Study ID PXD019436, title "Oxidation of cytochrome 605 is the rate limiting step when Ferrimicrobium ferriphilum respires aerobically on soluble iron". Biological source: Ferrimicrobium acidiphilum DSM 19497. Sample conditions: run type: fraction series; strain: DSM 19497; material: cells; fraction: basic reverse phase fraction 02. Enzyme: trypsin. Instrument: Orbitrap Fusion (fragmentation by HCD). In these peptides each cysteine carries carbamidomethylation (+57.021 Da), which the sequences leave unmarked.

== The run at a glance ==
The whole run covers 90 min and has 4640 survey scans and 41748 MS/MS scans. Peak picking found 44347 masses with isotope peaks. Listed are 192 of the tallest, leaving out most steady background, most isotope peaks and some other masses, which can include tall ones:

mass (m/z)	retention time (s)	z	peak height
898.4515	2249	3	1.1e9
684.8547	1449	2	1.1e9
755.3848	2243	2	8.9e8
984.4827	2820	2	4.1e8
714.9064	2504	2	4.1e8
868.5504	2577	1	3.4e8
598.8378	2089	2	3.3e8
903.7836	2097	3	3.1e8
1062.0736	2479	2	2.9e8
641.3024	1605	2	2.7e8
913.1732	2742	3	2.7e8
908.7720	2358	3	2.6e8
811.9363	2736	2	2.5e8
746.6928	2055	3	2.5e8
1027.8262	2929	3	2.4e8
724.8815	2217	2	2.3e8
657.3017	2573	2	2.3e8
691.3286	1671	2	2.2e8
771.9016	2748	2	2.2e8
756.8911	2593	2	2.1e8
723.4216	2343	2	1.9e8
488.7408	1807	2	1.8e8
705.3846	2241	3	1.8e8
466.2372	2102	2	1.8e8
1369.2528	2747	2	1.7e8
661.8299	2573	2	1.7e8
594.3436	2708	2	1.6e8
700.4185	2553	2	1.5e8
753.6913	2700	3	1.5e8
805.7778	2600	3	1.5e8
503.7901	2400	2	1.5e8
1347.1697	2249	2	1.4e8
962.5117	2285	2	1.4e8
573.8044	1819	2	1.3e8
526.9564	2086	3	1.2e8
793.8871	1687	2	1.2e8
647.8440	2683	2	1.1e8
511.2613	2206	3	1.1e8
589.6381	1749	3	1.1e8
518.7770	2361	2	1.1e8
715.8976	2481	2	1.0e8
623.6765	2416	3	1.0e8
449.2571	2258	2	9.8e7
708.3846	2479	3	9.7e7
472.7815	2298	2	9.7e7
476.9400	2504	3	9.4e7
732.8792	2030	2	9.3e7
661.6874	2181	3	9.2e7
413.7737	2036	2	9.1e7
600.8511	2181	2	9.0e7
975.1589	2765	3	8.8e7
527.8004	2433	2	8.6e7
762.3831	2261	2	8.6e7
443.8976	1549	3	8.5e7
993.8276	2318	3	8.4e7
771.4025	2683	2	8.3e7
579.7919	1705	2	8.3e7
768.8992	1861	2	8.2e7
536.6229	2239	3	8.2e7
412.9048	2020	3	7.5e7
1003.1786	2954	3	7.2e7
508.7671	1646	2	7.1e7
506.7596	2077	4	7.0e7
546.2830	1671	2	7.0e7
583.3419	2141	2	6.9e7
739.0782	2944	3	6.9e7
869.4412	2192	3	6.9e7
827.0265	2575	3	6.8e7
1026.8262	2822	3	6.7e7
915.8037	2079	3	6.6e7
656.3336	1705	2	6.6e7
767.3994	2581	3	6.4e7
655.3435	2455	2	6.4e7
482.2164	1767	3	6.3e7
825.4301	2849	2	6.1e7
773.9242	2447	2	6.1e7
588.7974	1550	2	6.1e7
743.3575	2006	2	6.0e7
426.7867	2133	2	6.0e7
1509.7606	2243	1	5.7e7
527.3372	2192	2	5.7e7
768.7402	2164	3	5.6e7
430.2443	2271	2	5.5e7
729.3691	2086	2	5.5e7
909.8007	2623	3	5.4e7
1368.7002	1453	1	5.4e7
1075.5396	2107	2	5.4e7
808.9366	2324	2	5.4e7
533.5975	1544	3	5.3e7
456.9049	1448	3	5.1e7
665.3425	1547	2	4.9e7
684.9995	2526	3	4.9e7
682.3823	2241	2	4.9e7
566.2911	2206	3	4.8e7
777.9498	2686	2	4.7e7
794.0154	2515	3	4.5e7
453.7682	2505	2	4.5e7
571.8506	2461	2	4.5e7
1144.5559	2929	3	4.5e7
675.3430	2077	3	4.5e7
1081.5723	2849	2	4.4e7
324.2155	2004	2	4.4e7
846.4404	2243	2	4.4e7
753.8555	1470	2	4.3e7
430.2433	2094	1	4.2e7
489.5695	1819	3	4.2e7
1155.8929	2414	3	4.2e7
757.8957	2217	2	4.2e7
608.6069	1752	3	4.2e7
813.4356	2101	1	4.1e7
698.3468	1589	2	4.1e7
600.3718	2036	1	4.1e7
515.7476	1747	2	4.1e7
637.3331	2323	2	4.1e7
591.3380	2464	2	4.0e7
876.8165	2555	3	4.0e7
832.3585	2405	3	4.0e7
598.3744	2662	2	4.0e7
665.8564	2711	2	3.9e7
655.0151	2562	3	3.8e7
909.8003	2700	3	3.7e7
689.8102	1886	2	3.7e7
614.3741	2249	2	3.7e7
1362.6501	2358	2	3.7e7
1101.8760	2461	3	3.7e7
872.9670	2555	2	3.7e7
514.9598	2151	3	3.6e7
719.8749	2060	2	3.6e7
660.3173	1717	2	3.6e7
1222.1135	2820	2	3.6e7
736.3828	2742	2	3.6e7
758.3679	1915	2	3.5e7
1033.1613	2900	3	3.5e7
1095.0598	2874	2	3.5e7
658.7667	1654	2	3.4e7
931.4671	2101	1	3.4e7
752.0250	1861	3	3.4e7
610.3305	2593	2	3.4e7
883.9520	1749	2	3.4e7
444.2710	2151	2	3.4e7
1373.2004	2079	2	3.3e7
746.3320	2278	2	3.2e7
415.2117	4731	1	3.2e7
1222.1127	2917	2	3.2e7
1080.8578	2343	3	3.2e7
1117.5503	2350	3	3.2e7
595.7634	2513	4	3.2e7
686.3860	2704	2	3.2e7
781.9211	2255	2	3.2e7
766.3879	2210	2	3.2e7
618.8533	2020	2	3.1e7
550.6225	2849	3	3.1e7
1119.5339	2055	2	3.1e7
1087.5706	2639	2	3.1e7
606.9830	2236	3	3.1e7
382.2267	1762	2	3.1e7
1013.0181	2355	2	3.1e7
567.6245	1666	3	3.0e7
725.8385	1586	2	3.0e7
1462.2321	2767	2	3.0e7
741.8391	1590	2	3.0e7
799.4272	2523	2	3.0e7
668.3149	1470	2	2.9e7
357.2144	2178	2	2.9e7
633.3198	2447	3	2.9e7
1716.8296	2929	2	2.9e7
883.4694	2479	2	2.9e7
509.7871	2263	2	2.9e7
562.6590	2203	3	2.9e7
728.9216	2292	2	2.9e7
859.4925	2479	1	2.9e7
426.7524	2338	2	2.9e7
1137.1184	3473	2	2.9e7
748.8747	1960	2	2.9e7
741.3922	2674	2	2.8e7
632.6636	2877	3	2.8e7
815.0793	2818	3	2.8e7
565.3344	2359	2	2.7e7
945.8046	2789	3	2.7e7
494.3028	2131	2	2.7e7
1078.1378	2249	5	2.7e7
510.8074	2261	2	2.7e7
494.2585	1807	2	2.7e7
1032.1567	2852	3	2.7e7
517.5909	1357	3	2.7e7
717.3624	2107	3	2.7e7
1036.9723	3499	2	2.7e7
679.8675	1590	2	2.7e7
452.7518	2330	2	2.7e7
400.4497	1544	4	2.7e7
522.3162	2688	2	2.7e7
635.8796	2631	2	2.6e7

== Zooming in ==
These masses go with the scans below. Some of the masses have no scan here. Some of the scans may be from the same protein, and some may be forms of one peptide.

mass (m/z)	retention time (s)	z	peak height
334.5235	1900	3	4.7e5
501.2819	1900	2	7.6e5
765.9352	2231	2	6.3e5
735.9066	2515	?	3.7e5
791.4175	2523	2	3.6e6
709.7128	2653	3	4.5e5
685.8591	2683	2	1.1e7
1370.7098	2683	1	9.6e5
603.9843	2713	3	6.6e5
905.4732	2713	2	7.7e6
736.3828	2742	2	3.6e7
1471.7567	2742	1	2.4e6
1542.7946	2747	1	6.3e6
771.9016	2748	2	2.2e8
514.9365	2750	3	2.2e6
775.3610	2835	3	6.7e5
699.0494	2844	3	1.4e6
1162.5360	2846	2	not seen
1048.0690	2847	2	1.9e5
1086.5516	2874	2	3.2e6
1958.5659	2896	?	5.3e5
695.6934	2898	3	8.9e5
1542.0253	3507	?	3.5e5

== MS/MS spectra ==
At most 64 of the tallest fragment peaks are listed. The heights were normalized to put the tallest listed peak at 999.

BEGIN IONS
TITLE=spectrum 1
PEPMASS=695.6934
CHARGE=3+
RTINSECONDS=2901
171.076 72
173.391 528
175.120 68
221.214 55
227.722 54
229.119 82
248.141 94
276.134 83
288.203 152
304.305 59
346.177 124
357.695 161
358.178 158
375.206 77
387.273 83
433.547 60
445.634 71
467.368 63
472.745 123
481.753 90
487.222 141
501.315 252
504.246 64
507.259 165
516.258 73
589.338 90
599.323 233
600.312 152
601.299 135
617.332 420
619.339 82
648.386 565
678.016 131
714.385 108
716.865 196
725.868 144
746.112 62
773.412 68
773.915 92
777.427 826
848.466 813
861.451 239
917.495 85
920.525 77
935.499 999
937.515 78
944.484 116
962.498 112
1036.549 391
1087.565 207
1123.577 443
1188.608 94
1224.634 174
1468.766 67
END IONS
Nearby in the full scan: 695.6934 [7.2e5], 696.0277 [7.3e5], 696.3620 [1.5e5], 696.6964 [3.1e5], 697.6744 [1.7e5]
Interpreted peaks:
y1: 175.120
y2: 288.203
y3: 387.273
y4: 501.315
y5: 648.386
y6: 777.427
y7: 848.466
y8: 935.499
y9: 1036.549
y10: 1123.577
y11: 1224.634
y13: 1468.766
b2: 276.134
b3: 375.206
b4: 504.246
b5: 617.332
b6: 714.385
b7: 861.451
b8: 962.498
y8-H2O: 917.495
y13-H2O²⁺: 725.868
b3-NH3: 358.178
b4-NH3: 487.222
b5-H2O: 599.323
b5-NH3: 600.312
b8-H2O: 944.484
a2: 248.141
a5: 589.338
int. VE: 229.119
int. PFT: 346.177
Best candidate: QFVELPFTSTSAEFNVLR
Confidence in the match: high
Protein: Periplasmic oligopeptide-binding protein (oppA, A0A0D8FXN5)

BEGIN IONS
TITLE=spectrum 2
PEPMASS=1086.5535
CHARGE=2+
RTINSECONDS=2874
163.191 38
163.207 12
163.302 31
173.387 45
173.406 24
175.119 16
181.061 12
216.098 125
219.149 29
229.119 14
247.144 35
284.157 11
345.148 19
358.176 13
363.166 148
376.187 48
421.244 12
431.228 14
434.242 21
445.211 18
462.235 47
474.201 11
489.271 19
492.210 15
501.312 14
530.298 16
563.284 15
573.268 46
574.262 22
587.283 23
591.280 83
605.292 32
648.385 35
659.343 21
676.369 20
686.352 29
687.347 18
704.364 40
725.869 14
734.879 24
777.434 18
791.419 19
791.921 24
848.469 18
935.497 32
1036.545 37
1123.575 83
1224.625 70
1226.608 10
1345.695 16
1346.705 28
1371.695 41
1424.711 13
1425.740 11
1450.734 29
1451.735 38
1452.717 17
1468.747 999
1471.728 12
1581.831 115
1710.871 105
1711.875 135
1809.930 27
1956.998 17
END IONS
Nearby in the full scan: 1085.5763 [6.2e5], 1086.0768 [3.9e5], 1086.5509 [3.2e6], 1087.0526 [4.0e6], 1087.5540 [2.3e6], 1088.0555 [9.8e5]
Relative to scan 1, this peptide measures about 87.03 Da heavier. The peaks in common include that scan's y5, y6, y7, y8, y9, y10, y11 and y13. Shifted by that mass: that scan's b2 to 363.166 (b3 here), b3 to 462.235 (b4 here), b4 to 591.280 (b5 here), b5 to 704.364 (b6 here).
Interpreted peaks:
y1: 175.119
y4: 501.312
y5: 648.385
y6: 777.434
y7: 848.469
y8: 935.497
y9: 1036.545
y10: 1123.575
y11: 1224.625
y12: 1371.695
y12²⁺: 686.352
y13: 1468.747
y13²⁺: 734.879
y14: 1581.831
y14²⁺: 791.419
y15: 1710.871
y16: 1809.930
y17: 1956.998
b2: 216.098
b3: 363.166
b4: 462.235
b5: 591.280
b6: 704.364
y13-H2O: 1450.734
y13-NH3: 1451.735
y13-H2O²⁺: 725.869
b4-NH3: 445.211
b5-H2O: 573.268
a4: 434.242
a5: 563.284
a6: 676.369
int. FV-CO: 219.149
int. VE: 229.119
int. FV: 247.144
int. FVE-H2O: 358.176
int. FVE: 376.187
int. FVEL: 489.271
y14²⁺ M+1: 791.921
y15 M+1: 1711.875
Best candidate: SQFVELPFTSTSAEFNVLR
Confidence in the match: high
Protein: Periplasmic oligopeptide-binding protein (oppA, A0A0D8FXN5)

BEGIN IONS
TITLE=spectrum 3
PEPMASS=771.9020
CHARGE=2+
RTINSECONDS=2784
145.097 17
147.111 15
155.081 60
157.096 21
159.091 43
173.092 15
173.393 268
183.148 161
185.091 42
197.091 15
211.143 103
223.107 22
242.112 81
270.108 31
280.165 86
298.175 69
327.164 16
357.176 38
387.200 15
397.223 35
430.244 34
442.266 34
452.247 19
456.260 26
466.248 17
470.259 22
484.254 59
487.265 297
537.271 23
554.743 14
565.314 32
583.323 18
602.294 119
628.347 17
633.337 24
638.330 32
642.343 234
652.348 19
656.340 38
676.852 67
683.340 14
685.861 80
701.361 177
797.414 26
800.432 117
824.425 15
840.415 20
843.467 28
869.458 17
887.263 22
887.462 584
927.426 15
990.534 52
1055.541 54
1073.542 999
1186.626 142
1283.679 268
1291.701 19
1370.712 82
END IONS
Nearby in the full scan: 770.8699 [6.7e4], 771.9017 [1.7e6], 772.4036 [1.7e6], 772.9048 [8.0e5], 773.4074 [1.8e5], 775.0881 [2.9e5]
Interpreted peaks:
y1: 147.111
y3: 430.244
y4: 487.265
y5: 602.294
y6: 701.361
y7: 800.432
y8: 887.462
y9: 1073.542
y9²⁺: 537.271
y10: 1186.626
y11: 1283.679
y11²⁺: 642.343
y12: 1370.712
y12²⁺: 685.861
b2: 173.092
b4: 357.176
b5: 470.259
b6: 656.340
y8-H2O: 869.458
y11-H2O²⁺: 633.337
y12-H2O²⁺: 676.852
b2-H2O: 155.081
b3-H2O: 242.112
b5-H2O: 452.247
b6-H2O: 638.330
b8-H2O: 824.425
a2: 145.097
a5: 442.266
a6: 628.347
int. SP-CO: 157.096
int. PI-CO: 183.148
int. SP: 185.091
int. PI: 211.143
int. DGP: 270.108
int. SPI-H2O: 280.165
int. SPI: 298.175
int. IWS: 387.200
int. PIW: 397.223
int. SPIW: 484.254
int. PIWSV: 583.323
imm W: 159.091
Best candidate: ATSPIWSVVDGPWK
Confidence in the match: high
Protein: Periplasmic oligopeptide-binding protein (oppA, A0A0D8FXN5)

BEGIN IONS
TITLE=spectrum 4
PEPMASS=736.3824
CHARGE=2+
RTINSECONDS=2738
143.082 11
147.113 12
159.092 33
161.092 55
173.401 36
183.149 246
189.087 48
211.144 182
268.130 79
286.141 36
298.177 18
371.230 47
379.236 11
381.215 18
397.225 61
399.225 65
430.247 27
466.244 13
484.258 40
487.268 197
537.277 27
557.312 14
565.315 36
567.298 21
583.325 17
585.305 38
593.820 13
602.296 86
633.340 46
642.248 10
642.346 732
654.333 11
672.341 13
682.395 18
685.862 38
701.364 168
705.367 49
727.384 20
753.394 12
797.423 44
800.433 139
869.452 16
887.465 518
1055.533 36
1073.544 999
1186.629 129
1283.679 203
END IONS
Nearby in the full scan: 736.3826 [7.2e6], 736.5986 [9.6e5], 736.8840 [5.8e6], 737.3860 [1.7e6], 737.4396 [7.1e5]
Compared with scan 3, this peptide measures about 71.04 Da lighter. Recurring here: that scan's y7, y8, y9, y9²⁺, y10, y11, y11²⁺ and y12²⁺. Moved by the same mass: scan 3's b4 to 286.141 (b3 here), b5 to 399.225 (b4 here), b6 to 585.305 (b5 here).
Interpreted peaks:
y1: 147.113
y3: 430.247
y4: 487.268
y5: 602.296
y6: 701.364
y7: 800.433
y8: 887.465
y9: 1073.544
y9²⁺: 537.277
y10: 1186.629
y10²⁺: 593.820
y11: 1283.679
y11²⁺: 642.346
y12²⁺: 685.862
b2: 189.087
b3: 286.141
b4: 399.225
b5: 585.305
b6: 672.341
y8-H2O: 869.452
y9-H2O: 1055.533
y11-H2O²⁺: 633.340
b3-H2O: 268.130
b4-H2O: 381.215
b5-H2O: 567.298
b6-H2O: 654.333
b7-H2O: 753.394
a2: 161.092
a4: 371.230
a5: 557.312
precursor-H2O²⁺: 727.384
int. PI-CO: 183.149
int. PI: 211.144
int. SPI: 298.177
int. PIW: 397.225
int. SPIW: 484.258
int. PIWSV: 583.325
int. PIWSVV: 682.395
imm W: 159.092
Best candidate: TSPIWSVVDGPWK
Confidence in the match: high
Protein: Periplasmic oligopeptide-binding protein (oppA, A0A0D8FXN5)

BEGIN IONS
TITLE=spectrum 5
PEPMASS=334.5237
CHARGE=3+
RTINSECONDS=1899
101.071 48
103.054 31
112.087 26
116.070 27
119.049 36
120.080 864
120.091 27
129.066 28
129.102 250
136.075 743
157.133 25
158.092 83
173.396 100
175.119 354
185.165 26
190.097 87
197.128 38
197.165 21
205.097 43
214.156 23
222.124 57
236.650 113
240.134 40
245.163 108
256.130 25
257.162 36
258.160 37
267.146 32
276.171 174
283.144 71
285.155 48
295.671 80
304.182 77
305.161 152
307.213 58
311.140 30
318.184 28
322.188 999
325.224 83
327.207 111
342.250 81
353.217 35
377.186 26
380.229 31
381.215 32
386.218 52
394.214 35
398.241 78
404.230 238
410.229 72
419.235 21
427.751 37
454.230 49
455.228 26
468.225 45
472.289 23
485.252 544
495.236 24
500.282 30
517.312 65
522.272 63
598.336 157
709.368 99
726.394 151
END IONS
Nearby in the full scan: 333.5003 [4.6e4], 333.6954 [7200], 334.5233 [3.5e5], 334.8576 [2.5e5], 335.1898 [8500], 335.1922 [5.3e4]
Interpreted peaks:
y1: 175.119
y2: 322.188
y3: 485.252
y4: 598.336
y5: 726.394
y6²⁺: 427.751
b2: 276.171
b3: 404.230
b4: 517.312
y1-NH3: 158.092
y2-NH3: 305.161
y3-NH3: 468.225
y5-NH3: 709.368
y6-NH3²⁺: 419.235
b2-H2O: 258.160
b3-H2O: 386.218
b4-NH3: 500.282
int. KQ: 257.162
int. YF-CO: 283.144
int. YF: 311.140
imm Q: 101.071
imm R-NH3: 112.087
imm F: 120.080
imm Y: 136.075
Best candidate: FKQLYFR
Confidence in the match: high
Protein: Periplasmic oligopeptide-binding protein (oppA, A0A0D8FXN5)

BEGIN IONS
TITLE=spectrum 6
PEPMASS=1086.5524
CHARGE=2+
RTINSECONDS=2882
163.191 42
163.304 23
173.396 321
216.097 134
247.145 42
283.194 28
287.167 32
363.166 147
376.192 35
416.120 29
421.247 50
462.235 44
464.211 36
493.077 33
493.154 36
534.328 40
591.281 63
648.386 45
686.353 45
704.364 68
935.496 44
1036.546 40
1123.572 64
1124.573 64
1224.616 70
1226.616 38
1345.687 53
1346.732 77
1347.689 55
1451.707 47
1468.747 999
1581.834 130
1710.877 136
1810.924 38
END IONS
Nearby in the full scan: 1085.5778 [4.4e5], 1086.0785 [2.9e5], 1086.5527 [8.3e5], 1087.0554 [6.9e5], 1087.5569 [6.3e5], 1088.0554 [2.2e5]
The same precursor as scan 2 and at about the same time. Shared peaks include that scan's y8, y9, y10, y11, y12²⁺, y13, y14 and y15.
Interpreted peaks:
y5: 648.386
y8: 935.496
y9: 1036.546
y10: 1123.572
y11: 1224.616
y12²⁺: 686.353
y13: 1468.747
y14: 1581.834
y15: 1710.877
b2: 216.097
b3: 363.166
b4: 462.235
b5: 591.281
b6: 704.364
y13-NH3: 1451.707
int. FV: 247.145
y10 M+1: 1124.573
Best candidate: SQFVELPFTSTSAEFNVLR
Confidence in the match: high
Protein: Periplasmic oligopeptide-binding protein (oppA, A0A0D8FXN5)

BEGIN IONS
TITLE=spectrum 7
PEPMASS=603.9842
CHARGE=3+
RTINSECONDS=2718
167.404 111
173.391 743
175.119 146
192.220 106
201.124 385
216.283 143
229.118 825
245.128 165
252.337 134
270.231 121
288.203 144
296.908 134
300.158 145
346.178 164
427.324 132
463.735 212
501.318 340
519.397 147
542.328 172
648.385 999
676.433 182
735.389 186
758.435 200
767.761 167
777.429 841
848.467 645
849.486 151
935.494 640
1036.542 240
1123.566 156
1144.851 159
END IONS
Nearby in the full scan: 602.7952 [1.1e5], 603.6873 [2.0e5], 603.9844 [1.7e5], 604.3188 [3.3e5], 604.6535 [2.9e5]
Compared with scan 1, the neutral mass is about 275.13 Da lighter. Shared peaks include scan 1's y2, y4, y5, y6, y7, y8, y9 and y10. Moved by the same mass: scan 1's b4 to 229.118 (b2 here).
Interpreted peaks:
y1: 175.119
y2: 288.203
y4: 501.318
y5: 648.385
y6: 777.429
y7: 848.467
y8: 935.494
y9: 1036.542
y10: 1123.566
b2: 229.118
a2: 201.124
int. PF: 245.128
int. PFT: 346.178
Best candidate: VELPFTSTSAEFNVLR
Confidence in the match: high
Protein: Periplasmic oligopeptide-binding protein (oppA, A0A0D8FXN5)

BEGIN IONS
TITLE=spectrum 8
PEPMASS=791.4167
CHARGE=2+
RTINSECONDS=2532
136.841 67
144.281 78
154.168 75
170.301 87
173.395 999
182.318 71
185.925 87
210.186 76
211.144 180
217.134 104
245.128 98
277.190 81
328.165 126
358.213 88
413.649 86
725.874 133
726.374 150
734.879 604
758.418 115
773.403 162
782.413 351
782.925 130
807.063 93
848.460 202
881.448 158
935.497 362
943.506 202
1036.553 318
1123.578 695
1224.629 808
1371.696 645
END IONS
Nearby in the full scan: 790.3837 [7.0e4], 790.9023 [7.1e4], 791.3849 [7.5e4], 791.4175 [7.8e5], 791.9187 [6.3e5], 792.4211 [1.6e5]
Against scan 7, the neutral mass is about 228.11 Da lighter. Recurring here: scan 7's y7, y8, y9 and y10.
Interpreted peaks:
y7: 848.460
y8: 935.497
y9: 1036.553
y10: 1123.578
y11: 1224.629
y12: 1371.696
y13²⁺: 734.879
b2: 211.144
b3: 358.213
y13-H2O²⁺: 725.874
precursor-H2O²⁺: 782.413
int. PF-CO: 217.134
int. PF: 245.128
y13-H2O²⁺ M+1: 726.374
Best candidate: LPFTSTSAEFNVLR
Confidence in the match: high
Protein: Periplasmic oligopeptide-binding protein (oppA, A0A0D8FXN5)

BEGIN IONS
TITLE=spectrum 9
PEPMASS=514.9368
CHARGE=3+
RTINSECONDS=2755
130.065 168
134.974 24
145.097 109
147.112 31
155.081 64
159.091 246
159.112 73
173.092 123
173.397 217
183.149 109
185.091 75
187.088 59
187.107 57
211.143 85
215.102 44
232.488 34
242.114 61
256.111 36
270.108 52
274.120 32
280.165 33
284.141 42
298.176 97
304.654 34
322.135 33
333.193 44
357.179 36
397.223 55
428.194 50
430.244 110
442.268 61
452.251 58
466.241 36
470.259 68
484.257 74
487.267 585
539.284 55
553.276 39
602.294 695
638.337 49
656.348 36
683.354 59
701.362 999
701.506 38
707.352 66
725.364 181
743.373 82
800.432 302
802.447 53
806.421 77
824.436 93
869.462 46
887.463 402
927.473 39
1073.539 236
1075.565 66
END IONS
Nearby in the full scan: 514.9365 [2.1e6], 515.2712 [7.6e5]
The same neutral mass as scan 3, in a different charge state and at about the same time. The peaks in common include scan 3's y1, y3, y4, y5, y6, y7, y8 and y9.
Interpreted peaks:
y1: 147.112
y2: 333.193
y3: 430.244
y4: 487.267
y5: 602.294
y6: 701.362
y7: 800.432
y8: 887.463
y9: 1073.539
b2: 173.092
b4: 357.179
b5: 470.259
b6: 656.348
b7: 743.373
y6-H2O: 683.354
y8-H2O: 869.462
b2-H2O: 155.081
b3-H2O: 242.114
b5-H2O: 452.251
b6-H2O: 638.337
b7-H2O: 725.364
b8-H2O: 824.436
a2: 145.097
a5: 442.268
int. SV-CO: 159.112
int. PI-CO: 183.149
int. SP: 185.091
int. SV: 187.107
int. PI: 211.143
int. VD: 215.102
int. WS-H2O: 256.111
int. DGP: 270.108
int. WS: 274.120
int. SPI-H2O: 280.165
int. PW: 284.141
int. SPI: 298.176
int. PIW: 397.223
int. SPIW: 484.257
imm W: 159.091
Best candidate: ATSPIWSVVDGPWK
Confidence in the match: high
Protein: Periplasmic oligopeptide-binding protein (oppA, A0A0D8FXN5)

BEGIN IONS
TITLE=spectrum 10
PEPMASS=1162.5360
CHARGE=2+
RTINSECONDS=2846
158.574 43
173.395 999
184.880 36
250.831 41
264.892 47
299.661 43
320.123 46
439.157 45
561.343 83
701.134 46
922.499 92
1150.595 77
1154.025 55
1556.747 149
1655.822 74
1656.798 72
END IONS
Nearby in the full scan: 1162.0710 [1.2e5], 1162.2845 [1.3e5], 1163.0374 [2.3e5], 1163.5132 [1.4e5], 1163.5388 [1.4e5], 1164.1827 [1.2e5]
Interpreted peaks:
y5: 561.343
y8: 922.499
y10: 1150.595
y13: 1556.747
y14: 1655.822
b3: 320.123
precursor-NH3²⁺: 1154.025
Best candidate: GFDYWVENYNNPTYGPLFK
Confidence in the match: fairly high
Protein: Periplasmic oligopeptide-binding protein (oppA, A0A0D8FXN5)

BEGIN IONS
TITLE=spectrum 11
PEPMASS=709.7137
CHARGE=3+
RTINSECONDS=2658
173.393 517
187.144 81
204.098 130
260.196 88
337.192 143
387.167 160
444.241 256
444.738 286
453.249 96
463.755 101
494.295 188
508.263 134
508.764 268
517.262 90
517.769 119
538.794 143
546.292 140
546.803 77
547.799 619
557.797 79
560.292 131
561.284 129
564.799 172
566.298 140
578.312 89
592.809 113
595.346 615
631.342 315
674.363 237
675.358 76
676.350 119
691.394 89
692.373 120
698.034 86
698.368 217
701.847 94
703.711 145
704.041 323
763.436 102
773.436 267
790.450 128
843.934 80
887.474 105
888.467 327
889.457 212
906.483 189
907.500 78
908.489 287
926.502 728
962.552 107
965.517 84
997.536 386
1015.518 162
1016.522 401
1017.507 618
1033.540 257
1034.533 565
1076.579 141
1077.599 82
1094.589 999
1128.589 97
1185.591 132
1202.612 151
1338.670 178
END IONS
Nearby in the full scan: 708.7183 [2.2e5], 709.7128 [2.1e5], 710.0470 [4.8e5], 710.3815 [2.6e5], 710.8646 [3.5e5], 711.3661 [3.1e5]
Interpreted peaks:
y2: 260.196
y4: 494.295
y5: 595.346
y7: 926.502
y7²⁺: 463.755
y8: 997.536
y9: 1094.589
y9²⁺: 547.799
y14²⁺: 843.934
b5: 578.312
b6: 691.394
b7: 790.450
b8²⁺: 453.249
b9: 1033.540
y7-H2O: 908.489
y9-H2O: 1076.579
y9-H2O²⁺: 538.794
b5-H2O: 560.292
b5-NH3: 561.284
b6-NH3: 674.363
b6-H2O²⁺: 337.192
b7-NH3: 773.436
b8-H2O: 887.474
b8-NH3: 888.467
b8-H2O²⁺: 444.241
b8-NH3²⁺: 444.738
b9-H2O: 1015.518
b9-NH3: 1016.522
b9-H2O²⁺: 508.263
b9-NH3²⁺: 508.764
b11-NH3²⁺: 592.809
b12-NH3²⁺: 701.847
precursor-H2O³⁺: 703.711
precursor-NH3³⁺: 704.041
int. PAW(diox): 387.167
Best candidate: QALQHLVDQPAW(diox)ITSFLK
Confidence in the match: fairly high
Protein: Periplasmic oligopeptide-binding protein (oppA, A0A0D8FXN5)

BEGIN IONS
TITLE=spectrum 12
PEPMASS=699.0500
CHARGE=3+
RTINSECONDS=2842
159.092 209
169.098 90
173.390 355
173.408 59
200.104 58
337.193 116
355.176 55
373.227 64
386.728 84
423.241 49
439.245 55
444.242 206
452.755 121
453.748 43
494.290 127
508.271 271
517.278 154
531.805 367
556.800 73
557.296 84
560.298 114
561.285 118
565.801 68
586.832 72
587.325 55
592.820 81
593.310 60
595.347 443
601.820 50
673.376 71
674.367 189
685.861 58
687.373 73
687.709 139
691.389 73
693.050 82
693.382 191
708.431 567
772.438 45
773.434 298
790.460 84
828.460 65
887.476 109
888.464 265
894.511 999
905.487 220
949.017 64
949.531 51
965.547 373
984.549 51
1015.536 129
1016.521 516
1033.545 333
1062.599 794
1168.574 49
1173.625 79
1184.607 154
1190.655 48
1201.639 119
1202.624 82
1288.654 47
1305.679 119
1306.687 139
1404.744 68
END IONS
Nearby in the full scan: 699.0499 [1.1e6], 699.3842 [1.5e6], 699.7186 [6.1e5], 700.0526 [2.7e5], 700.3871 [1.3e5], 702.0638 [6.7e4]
Compared with scan 11, the neutral mass is about 31.99 Da lighter. Shared peaks include that scan's b6, b7, b9 and y5. Moved by the same mass, divided by the ion's charge: scan 11's y7 to 894.511, y8 to 965.547, y9 to 1062.599, y9²⁺ to 531.805.
Interpreted peaks:
y5: 595.347
y6: 708.431
y7: 894.511
y8: 965.547
y9: 1062.599
y9²⁺: 531.805
y10: 1190.655
y11: 1305.679
y12: 1404.744
b2: 200.104
b6: 691.389
b7: 790.460
b8: 905.487
b9: 1033.545
b9²⁺: 517.278
b10²⁺: 565.801
b11: 1201.639
y7-NH3²⁺: 439.245
y10-NH3: 1173.625
y10-H2O²⁺: 586.832
y10-NH3²⁺: 587.325
y11-NH3: 1288.654
b4-H2O: 423.241
b5-H2O: 560.298
b5-NH3: 561.285
b6-H2O: 673.376
b6-NH3: 674.367
b6-H2O²⁺: 337.193
b7-NH3: 773.434
b7-H2O²⁺: 386.728
b8-H2O: 887.476
b8-NH3: 888.464
b8-H2O²⁺: 444.242
b9-H2O: 1015.536
b9-NH3: 1016.521
b9-H2O²⁺: 508.271
b10-H2O²⁺: 556.800
b11-NH3: 1184.607
precursor-H2O³⁺: 693.050
precursor-NH3³⁺: 693.382
int. PA: 169.098
int. PAW: 355.176
imm W: 159.092
y11 M+1: 1306.687
Best candidate: QALQHLVDQPAWITSFLK
Confidence in the match: high
Protein: Periplasmic oligopeptide-binding protein (oppA, A0A0D8FXN5)

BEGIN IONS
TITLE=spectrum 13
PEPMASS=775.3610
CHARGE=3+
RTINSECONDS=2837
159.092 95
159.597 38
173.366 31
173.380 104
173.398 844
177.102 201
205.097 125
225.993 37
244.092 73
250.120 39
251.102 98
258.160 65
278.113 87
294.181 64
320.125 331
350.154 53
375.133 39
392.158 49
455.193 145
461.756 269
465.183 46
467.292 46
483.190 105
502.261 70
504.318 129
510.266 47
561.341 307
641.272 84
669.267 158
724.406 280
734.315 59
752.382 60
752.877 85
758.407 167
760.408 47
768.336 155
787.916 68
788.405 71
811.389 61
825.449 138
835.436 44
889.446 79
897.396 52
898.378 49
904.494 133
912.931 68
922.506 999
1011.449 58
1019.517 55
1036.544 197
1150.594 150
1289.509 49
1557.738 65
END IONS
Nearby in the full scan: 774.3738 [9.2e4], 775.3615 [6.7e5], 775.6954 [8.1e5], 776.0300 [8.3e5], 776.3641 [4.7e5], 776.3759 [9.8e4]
The same neutral mass as scan 10, at another charge and at about the same time. Shared peaks include scan 10's b3, y5, y8 and y10.
Interpreted peaks:
y2: 294.181
y4: 504.318
y5: 561.341
y6: 724.406
y7: 825.449
y8: 922.506
y8²⁺: 461.756
y9: 1036.544
y10: 1150.594
b2: 205.097
b3: 320.125
b4: 483.190
b5: 669.267
b6: 768.336
y8-H2O: 904.494
y9-NH3: 1019.517
y9-NH3²⁺: 510.266
y15-NH3²⁺: 912.931
b4-H2O: 465.183
a2: 177.102
a4: 455.193
a5: 641.272
int. EN: 244.092
int. NY-CO: 250.120
int. NY: 278.113
int. NYN: 392.158
imm W: 159.092
Best candidate: GFDYWVENYNNPTYGPLFK
Confidence in the match: high
Protein: Periplasmic oligopeptide-binding protein (oppA, A0A0D8FXN5)

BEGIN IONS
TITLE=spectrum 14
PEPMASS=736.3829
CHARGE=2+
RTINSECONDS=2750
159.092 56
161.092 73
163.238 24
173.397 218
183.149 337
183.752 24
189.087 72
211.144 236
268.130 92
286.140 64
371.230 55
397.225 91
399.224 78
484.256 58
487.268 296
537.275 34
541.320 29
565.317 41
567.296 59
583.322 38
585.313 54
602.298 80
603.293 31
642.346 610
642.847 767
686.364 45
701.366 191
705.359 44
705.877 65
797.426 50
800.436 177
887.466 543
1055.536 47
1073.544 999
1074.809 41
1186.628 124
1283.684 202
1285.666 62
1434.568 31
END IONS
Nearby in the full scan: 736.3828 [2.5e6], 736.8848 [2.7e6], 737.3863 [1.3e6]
The same precursor as scan 4 and at about the same time. Recurring here: scan 4's y6, y7, y8, y9, y9²⁺, y10, y11 and y11²⁺.
Interpreted peaks:
y4: 487.268
y5: 602.298
y6: 701.366
y7: 800.436
y8: 887.466
y9: 1073.544
y9²⁺: 537.275
y10: 1186.628
y11: 1283.684
y11²⁺: 642.346
b2: 189.087
b3: 286.140
b4: 399.224
b5: 585.313
y9-H2O: 1055.536
b3-H2O: 268.130
b5-H2O: 567.296
a2: 161.092
a4: 371.230
int. PI-CO: 183.149
int. PI: 211.144
int. PIW: 397.225
int. SPIW: 484.256
int. PIWSV: 583.322
imm W: 159.092
y11²⁺ M+1: 642.847
Best candidate: TSPIWSVVDGPWK
Confidence in the match: high
Protein: Periplasmic oligopeptide-binding protein (oppA, A0A0D8FXN5)

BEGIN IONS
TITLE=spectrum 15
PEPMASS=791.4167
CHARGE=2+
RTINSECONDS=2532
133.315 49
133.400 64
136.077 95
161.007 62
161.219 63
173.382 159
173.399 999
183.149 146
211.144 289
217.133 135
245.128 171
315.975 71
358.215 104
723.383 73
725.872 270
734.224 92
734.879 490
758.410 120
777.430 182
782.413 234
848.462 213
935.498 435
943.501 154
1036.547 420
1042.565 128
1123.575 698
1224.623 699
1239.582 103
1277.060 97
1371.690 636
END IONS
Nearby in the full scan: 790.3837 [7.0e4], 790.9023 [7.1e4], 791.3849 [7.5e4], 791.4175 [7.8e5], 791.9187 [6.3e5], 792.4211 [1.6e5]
Same precursor as scan 8 and at about the same time. Recurring here: scan 8's b3, y7, y8, y9, y10, y11, y12 and y13²⁺.
Interpreted peaks:
y6: 777.430
y7: 848.462
y8: 935.498
y9: 1036.547
y10: 1123.575
y11: 1224.623
y12: 1371.690
y13²⁺: 734.879
b2: 211.144
b3: 358.215
y13-H2O²⁺: 725.872
a2: 183.149
precursor-H2O²⁺: 782.413
int. PF-CO: 217.133
int. PF: 245.128
Best candidate: LPFTSTSAEFNVLR
Confidence in the match: high
Protein: Periplasmic oligopeptide-binding protein (oppA, A0A0D8FXN5)

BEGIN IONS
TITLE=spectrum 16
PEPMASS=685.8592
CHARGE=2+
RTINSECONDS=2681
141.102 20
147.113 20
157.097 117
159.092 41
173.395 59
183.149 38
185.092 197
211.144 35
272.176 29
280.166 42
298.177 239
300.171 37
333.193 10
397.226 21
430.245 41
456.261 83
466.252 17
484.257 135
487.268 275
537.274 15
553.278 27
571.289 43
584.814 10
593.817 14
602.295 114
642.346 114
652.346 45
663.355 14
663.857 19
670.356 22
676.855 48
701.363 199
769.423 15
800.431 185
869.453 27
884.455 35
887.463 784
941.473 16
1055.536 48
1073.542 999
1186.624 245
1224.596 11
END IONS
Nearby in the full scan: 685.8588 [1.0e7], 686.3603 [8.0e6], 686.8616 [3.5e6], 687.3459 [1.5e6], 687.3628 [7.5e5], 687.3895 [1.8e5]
Against scan 4, the neutral mass is about 101.05 Da lighter. Shared peaks include scan 4's y6, y7, y8, y9, y9²⁺, y10, y10²⁺ and y11²⁺. Moved by the same mass: scan 4's b3 to 185.092 (b2 here), b4 to 298.177 (b3 here), b5 to 484.257 (b4 here), b6 to 571.289 (b5 here).
Interpreted peaks:
y1: 147.113
y2: 333.193
y3: 430.245
y4: 487.268
y5: 602.295
y6: 701.363
y7: 800.431
y8: 887.463
y9: 1073.542
y9²⁺: 537.274
y10: 1186.624
y10²⁺: 593.817
y11²⁺: 642.346
b2: 185.092
b3: 298.177
b4: 484.257
b5: 571.289
b6: 670.356
b7: 769.423
b8: 884.455
b9: 941.473
b11: 1224.596
y8-H2O: 869.453
y9-H2O: 1055.536
y10-H2O²⁺: 584.814
b3-H2O: 280.166
b5-H2O: 553.278
b6-H2O: 652.346
a2: 157.097
a4: 456.261
precursor-H2O²⁺: 676.855
int. PI-CO: 183.149
int. PI: 211.144
int. IW-CO: 272.176
int. IW: 300.171
int. PIW: 397.226
imm W: 159.092
Best candidate: SPIWSVVDGPWK
Confidence in the match: high
Protein: Periplasmic oligopeptide-binding protein (oppA, A0A0D8FXN5)

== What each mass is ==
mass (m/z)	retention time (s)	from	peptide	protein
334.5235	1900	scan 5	FKQLYFR	oppA
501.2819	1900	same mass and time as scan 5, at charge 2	FKQLYFR	oppA
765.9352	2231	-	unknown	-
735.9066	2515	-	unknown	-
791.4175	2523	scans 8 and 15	LPFTSTSAEFNVLR	oppA
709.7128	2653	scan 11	QALQHLVDQPAW(diox)ITSFLK	oppA
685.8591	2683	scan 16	SPIWSVVDGPWK	oppA
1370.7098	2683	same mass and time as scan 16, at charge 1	SPIWSVVDGPWK	oppA
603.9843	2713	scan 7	VELPFTSTSAEFNVLR	oppA
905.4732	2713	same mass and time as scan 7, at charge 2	VELPFTSTSAEFNVLR	oppA
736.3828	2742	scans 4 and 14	TSPIWSVVDGPWK	oppA
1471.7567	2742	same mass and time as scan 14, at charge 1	TSPIWSVVDGPWK	oppA
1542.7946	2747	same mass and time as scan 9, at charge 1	ATSPIWSVVDGPWK	oppA
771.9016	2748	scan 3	ATSPIWSVVDGPWK	oppA
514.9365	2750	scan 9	ATSPIWSVVDGPWK	oppA
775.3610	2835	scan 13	GFDYWVENYNNPTYGPLFK	oppA
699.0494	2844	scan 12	QALQHLVDQPAWITSFLK	oppA
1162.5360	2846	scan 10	GFDYWVENYNNPTYGPLFK	oppA
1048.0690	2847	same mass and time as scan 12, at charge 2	QALQHLVDQPAWITSFLK	oppA
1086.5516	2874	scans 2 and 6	SQFVELPFTSTSAEFNVLR	oppA
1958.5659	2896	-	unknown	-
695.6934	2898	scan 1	QFVELPFTSTSAEFNVLR	oppA
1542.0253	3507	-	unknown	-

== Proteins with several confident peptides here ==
- Scans 1, 2, 3, 4, 5, 6, 7, 8, 9, 10, 11, 12, 13, 14, 15 and 16: 10 peptides of Periplasmic oligopeptide-binding protein (oppA, A0A0D8FXN5). These scans cover residues 255-268, 295-313 and 349-390 of its 626 residues.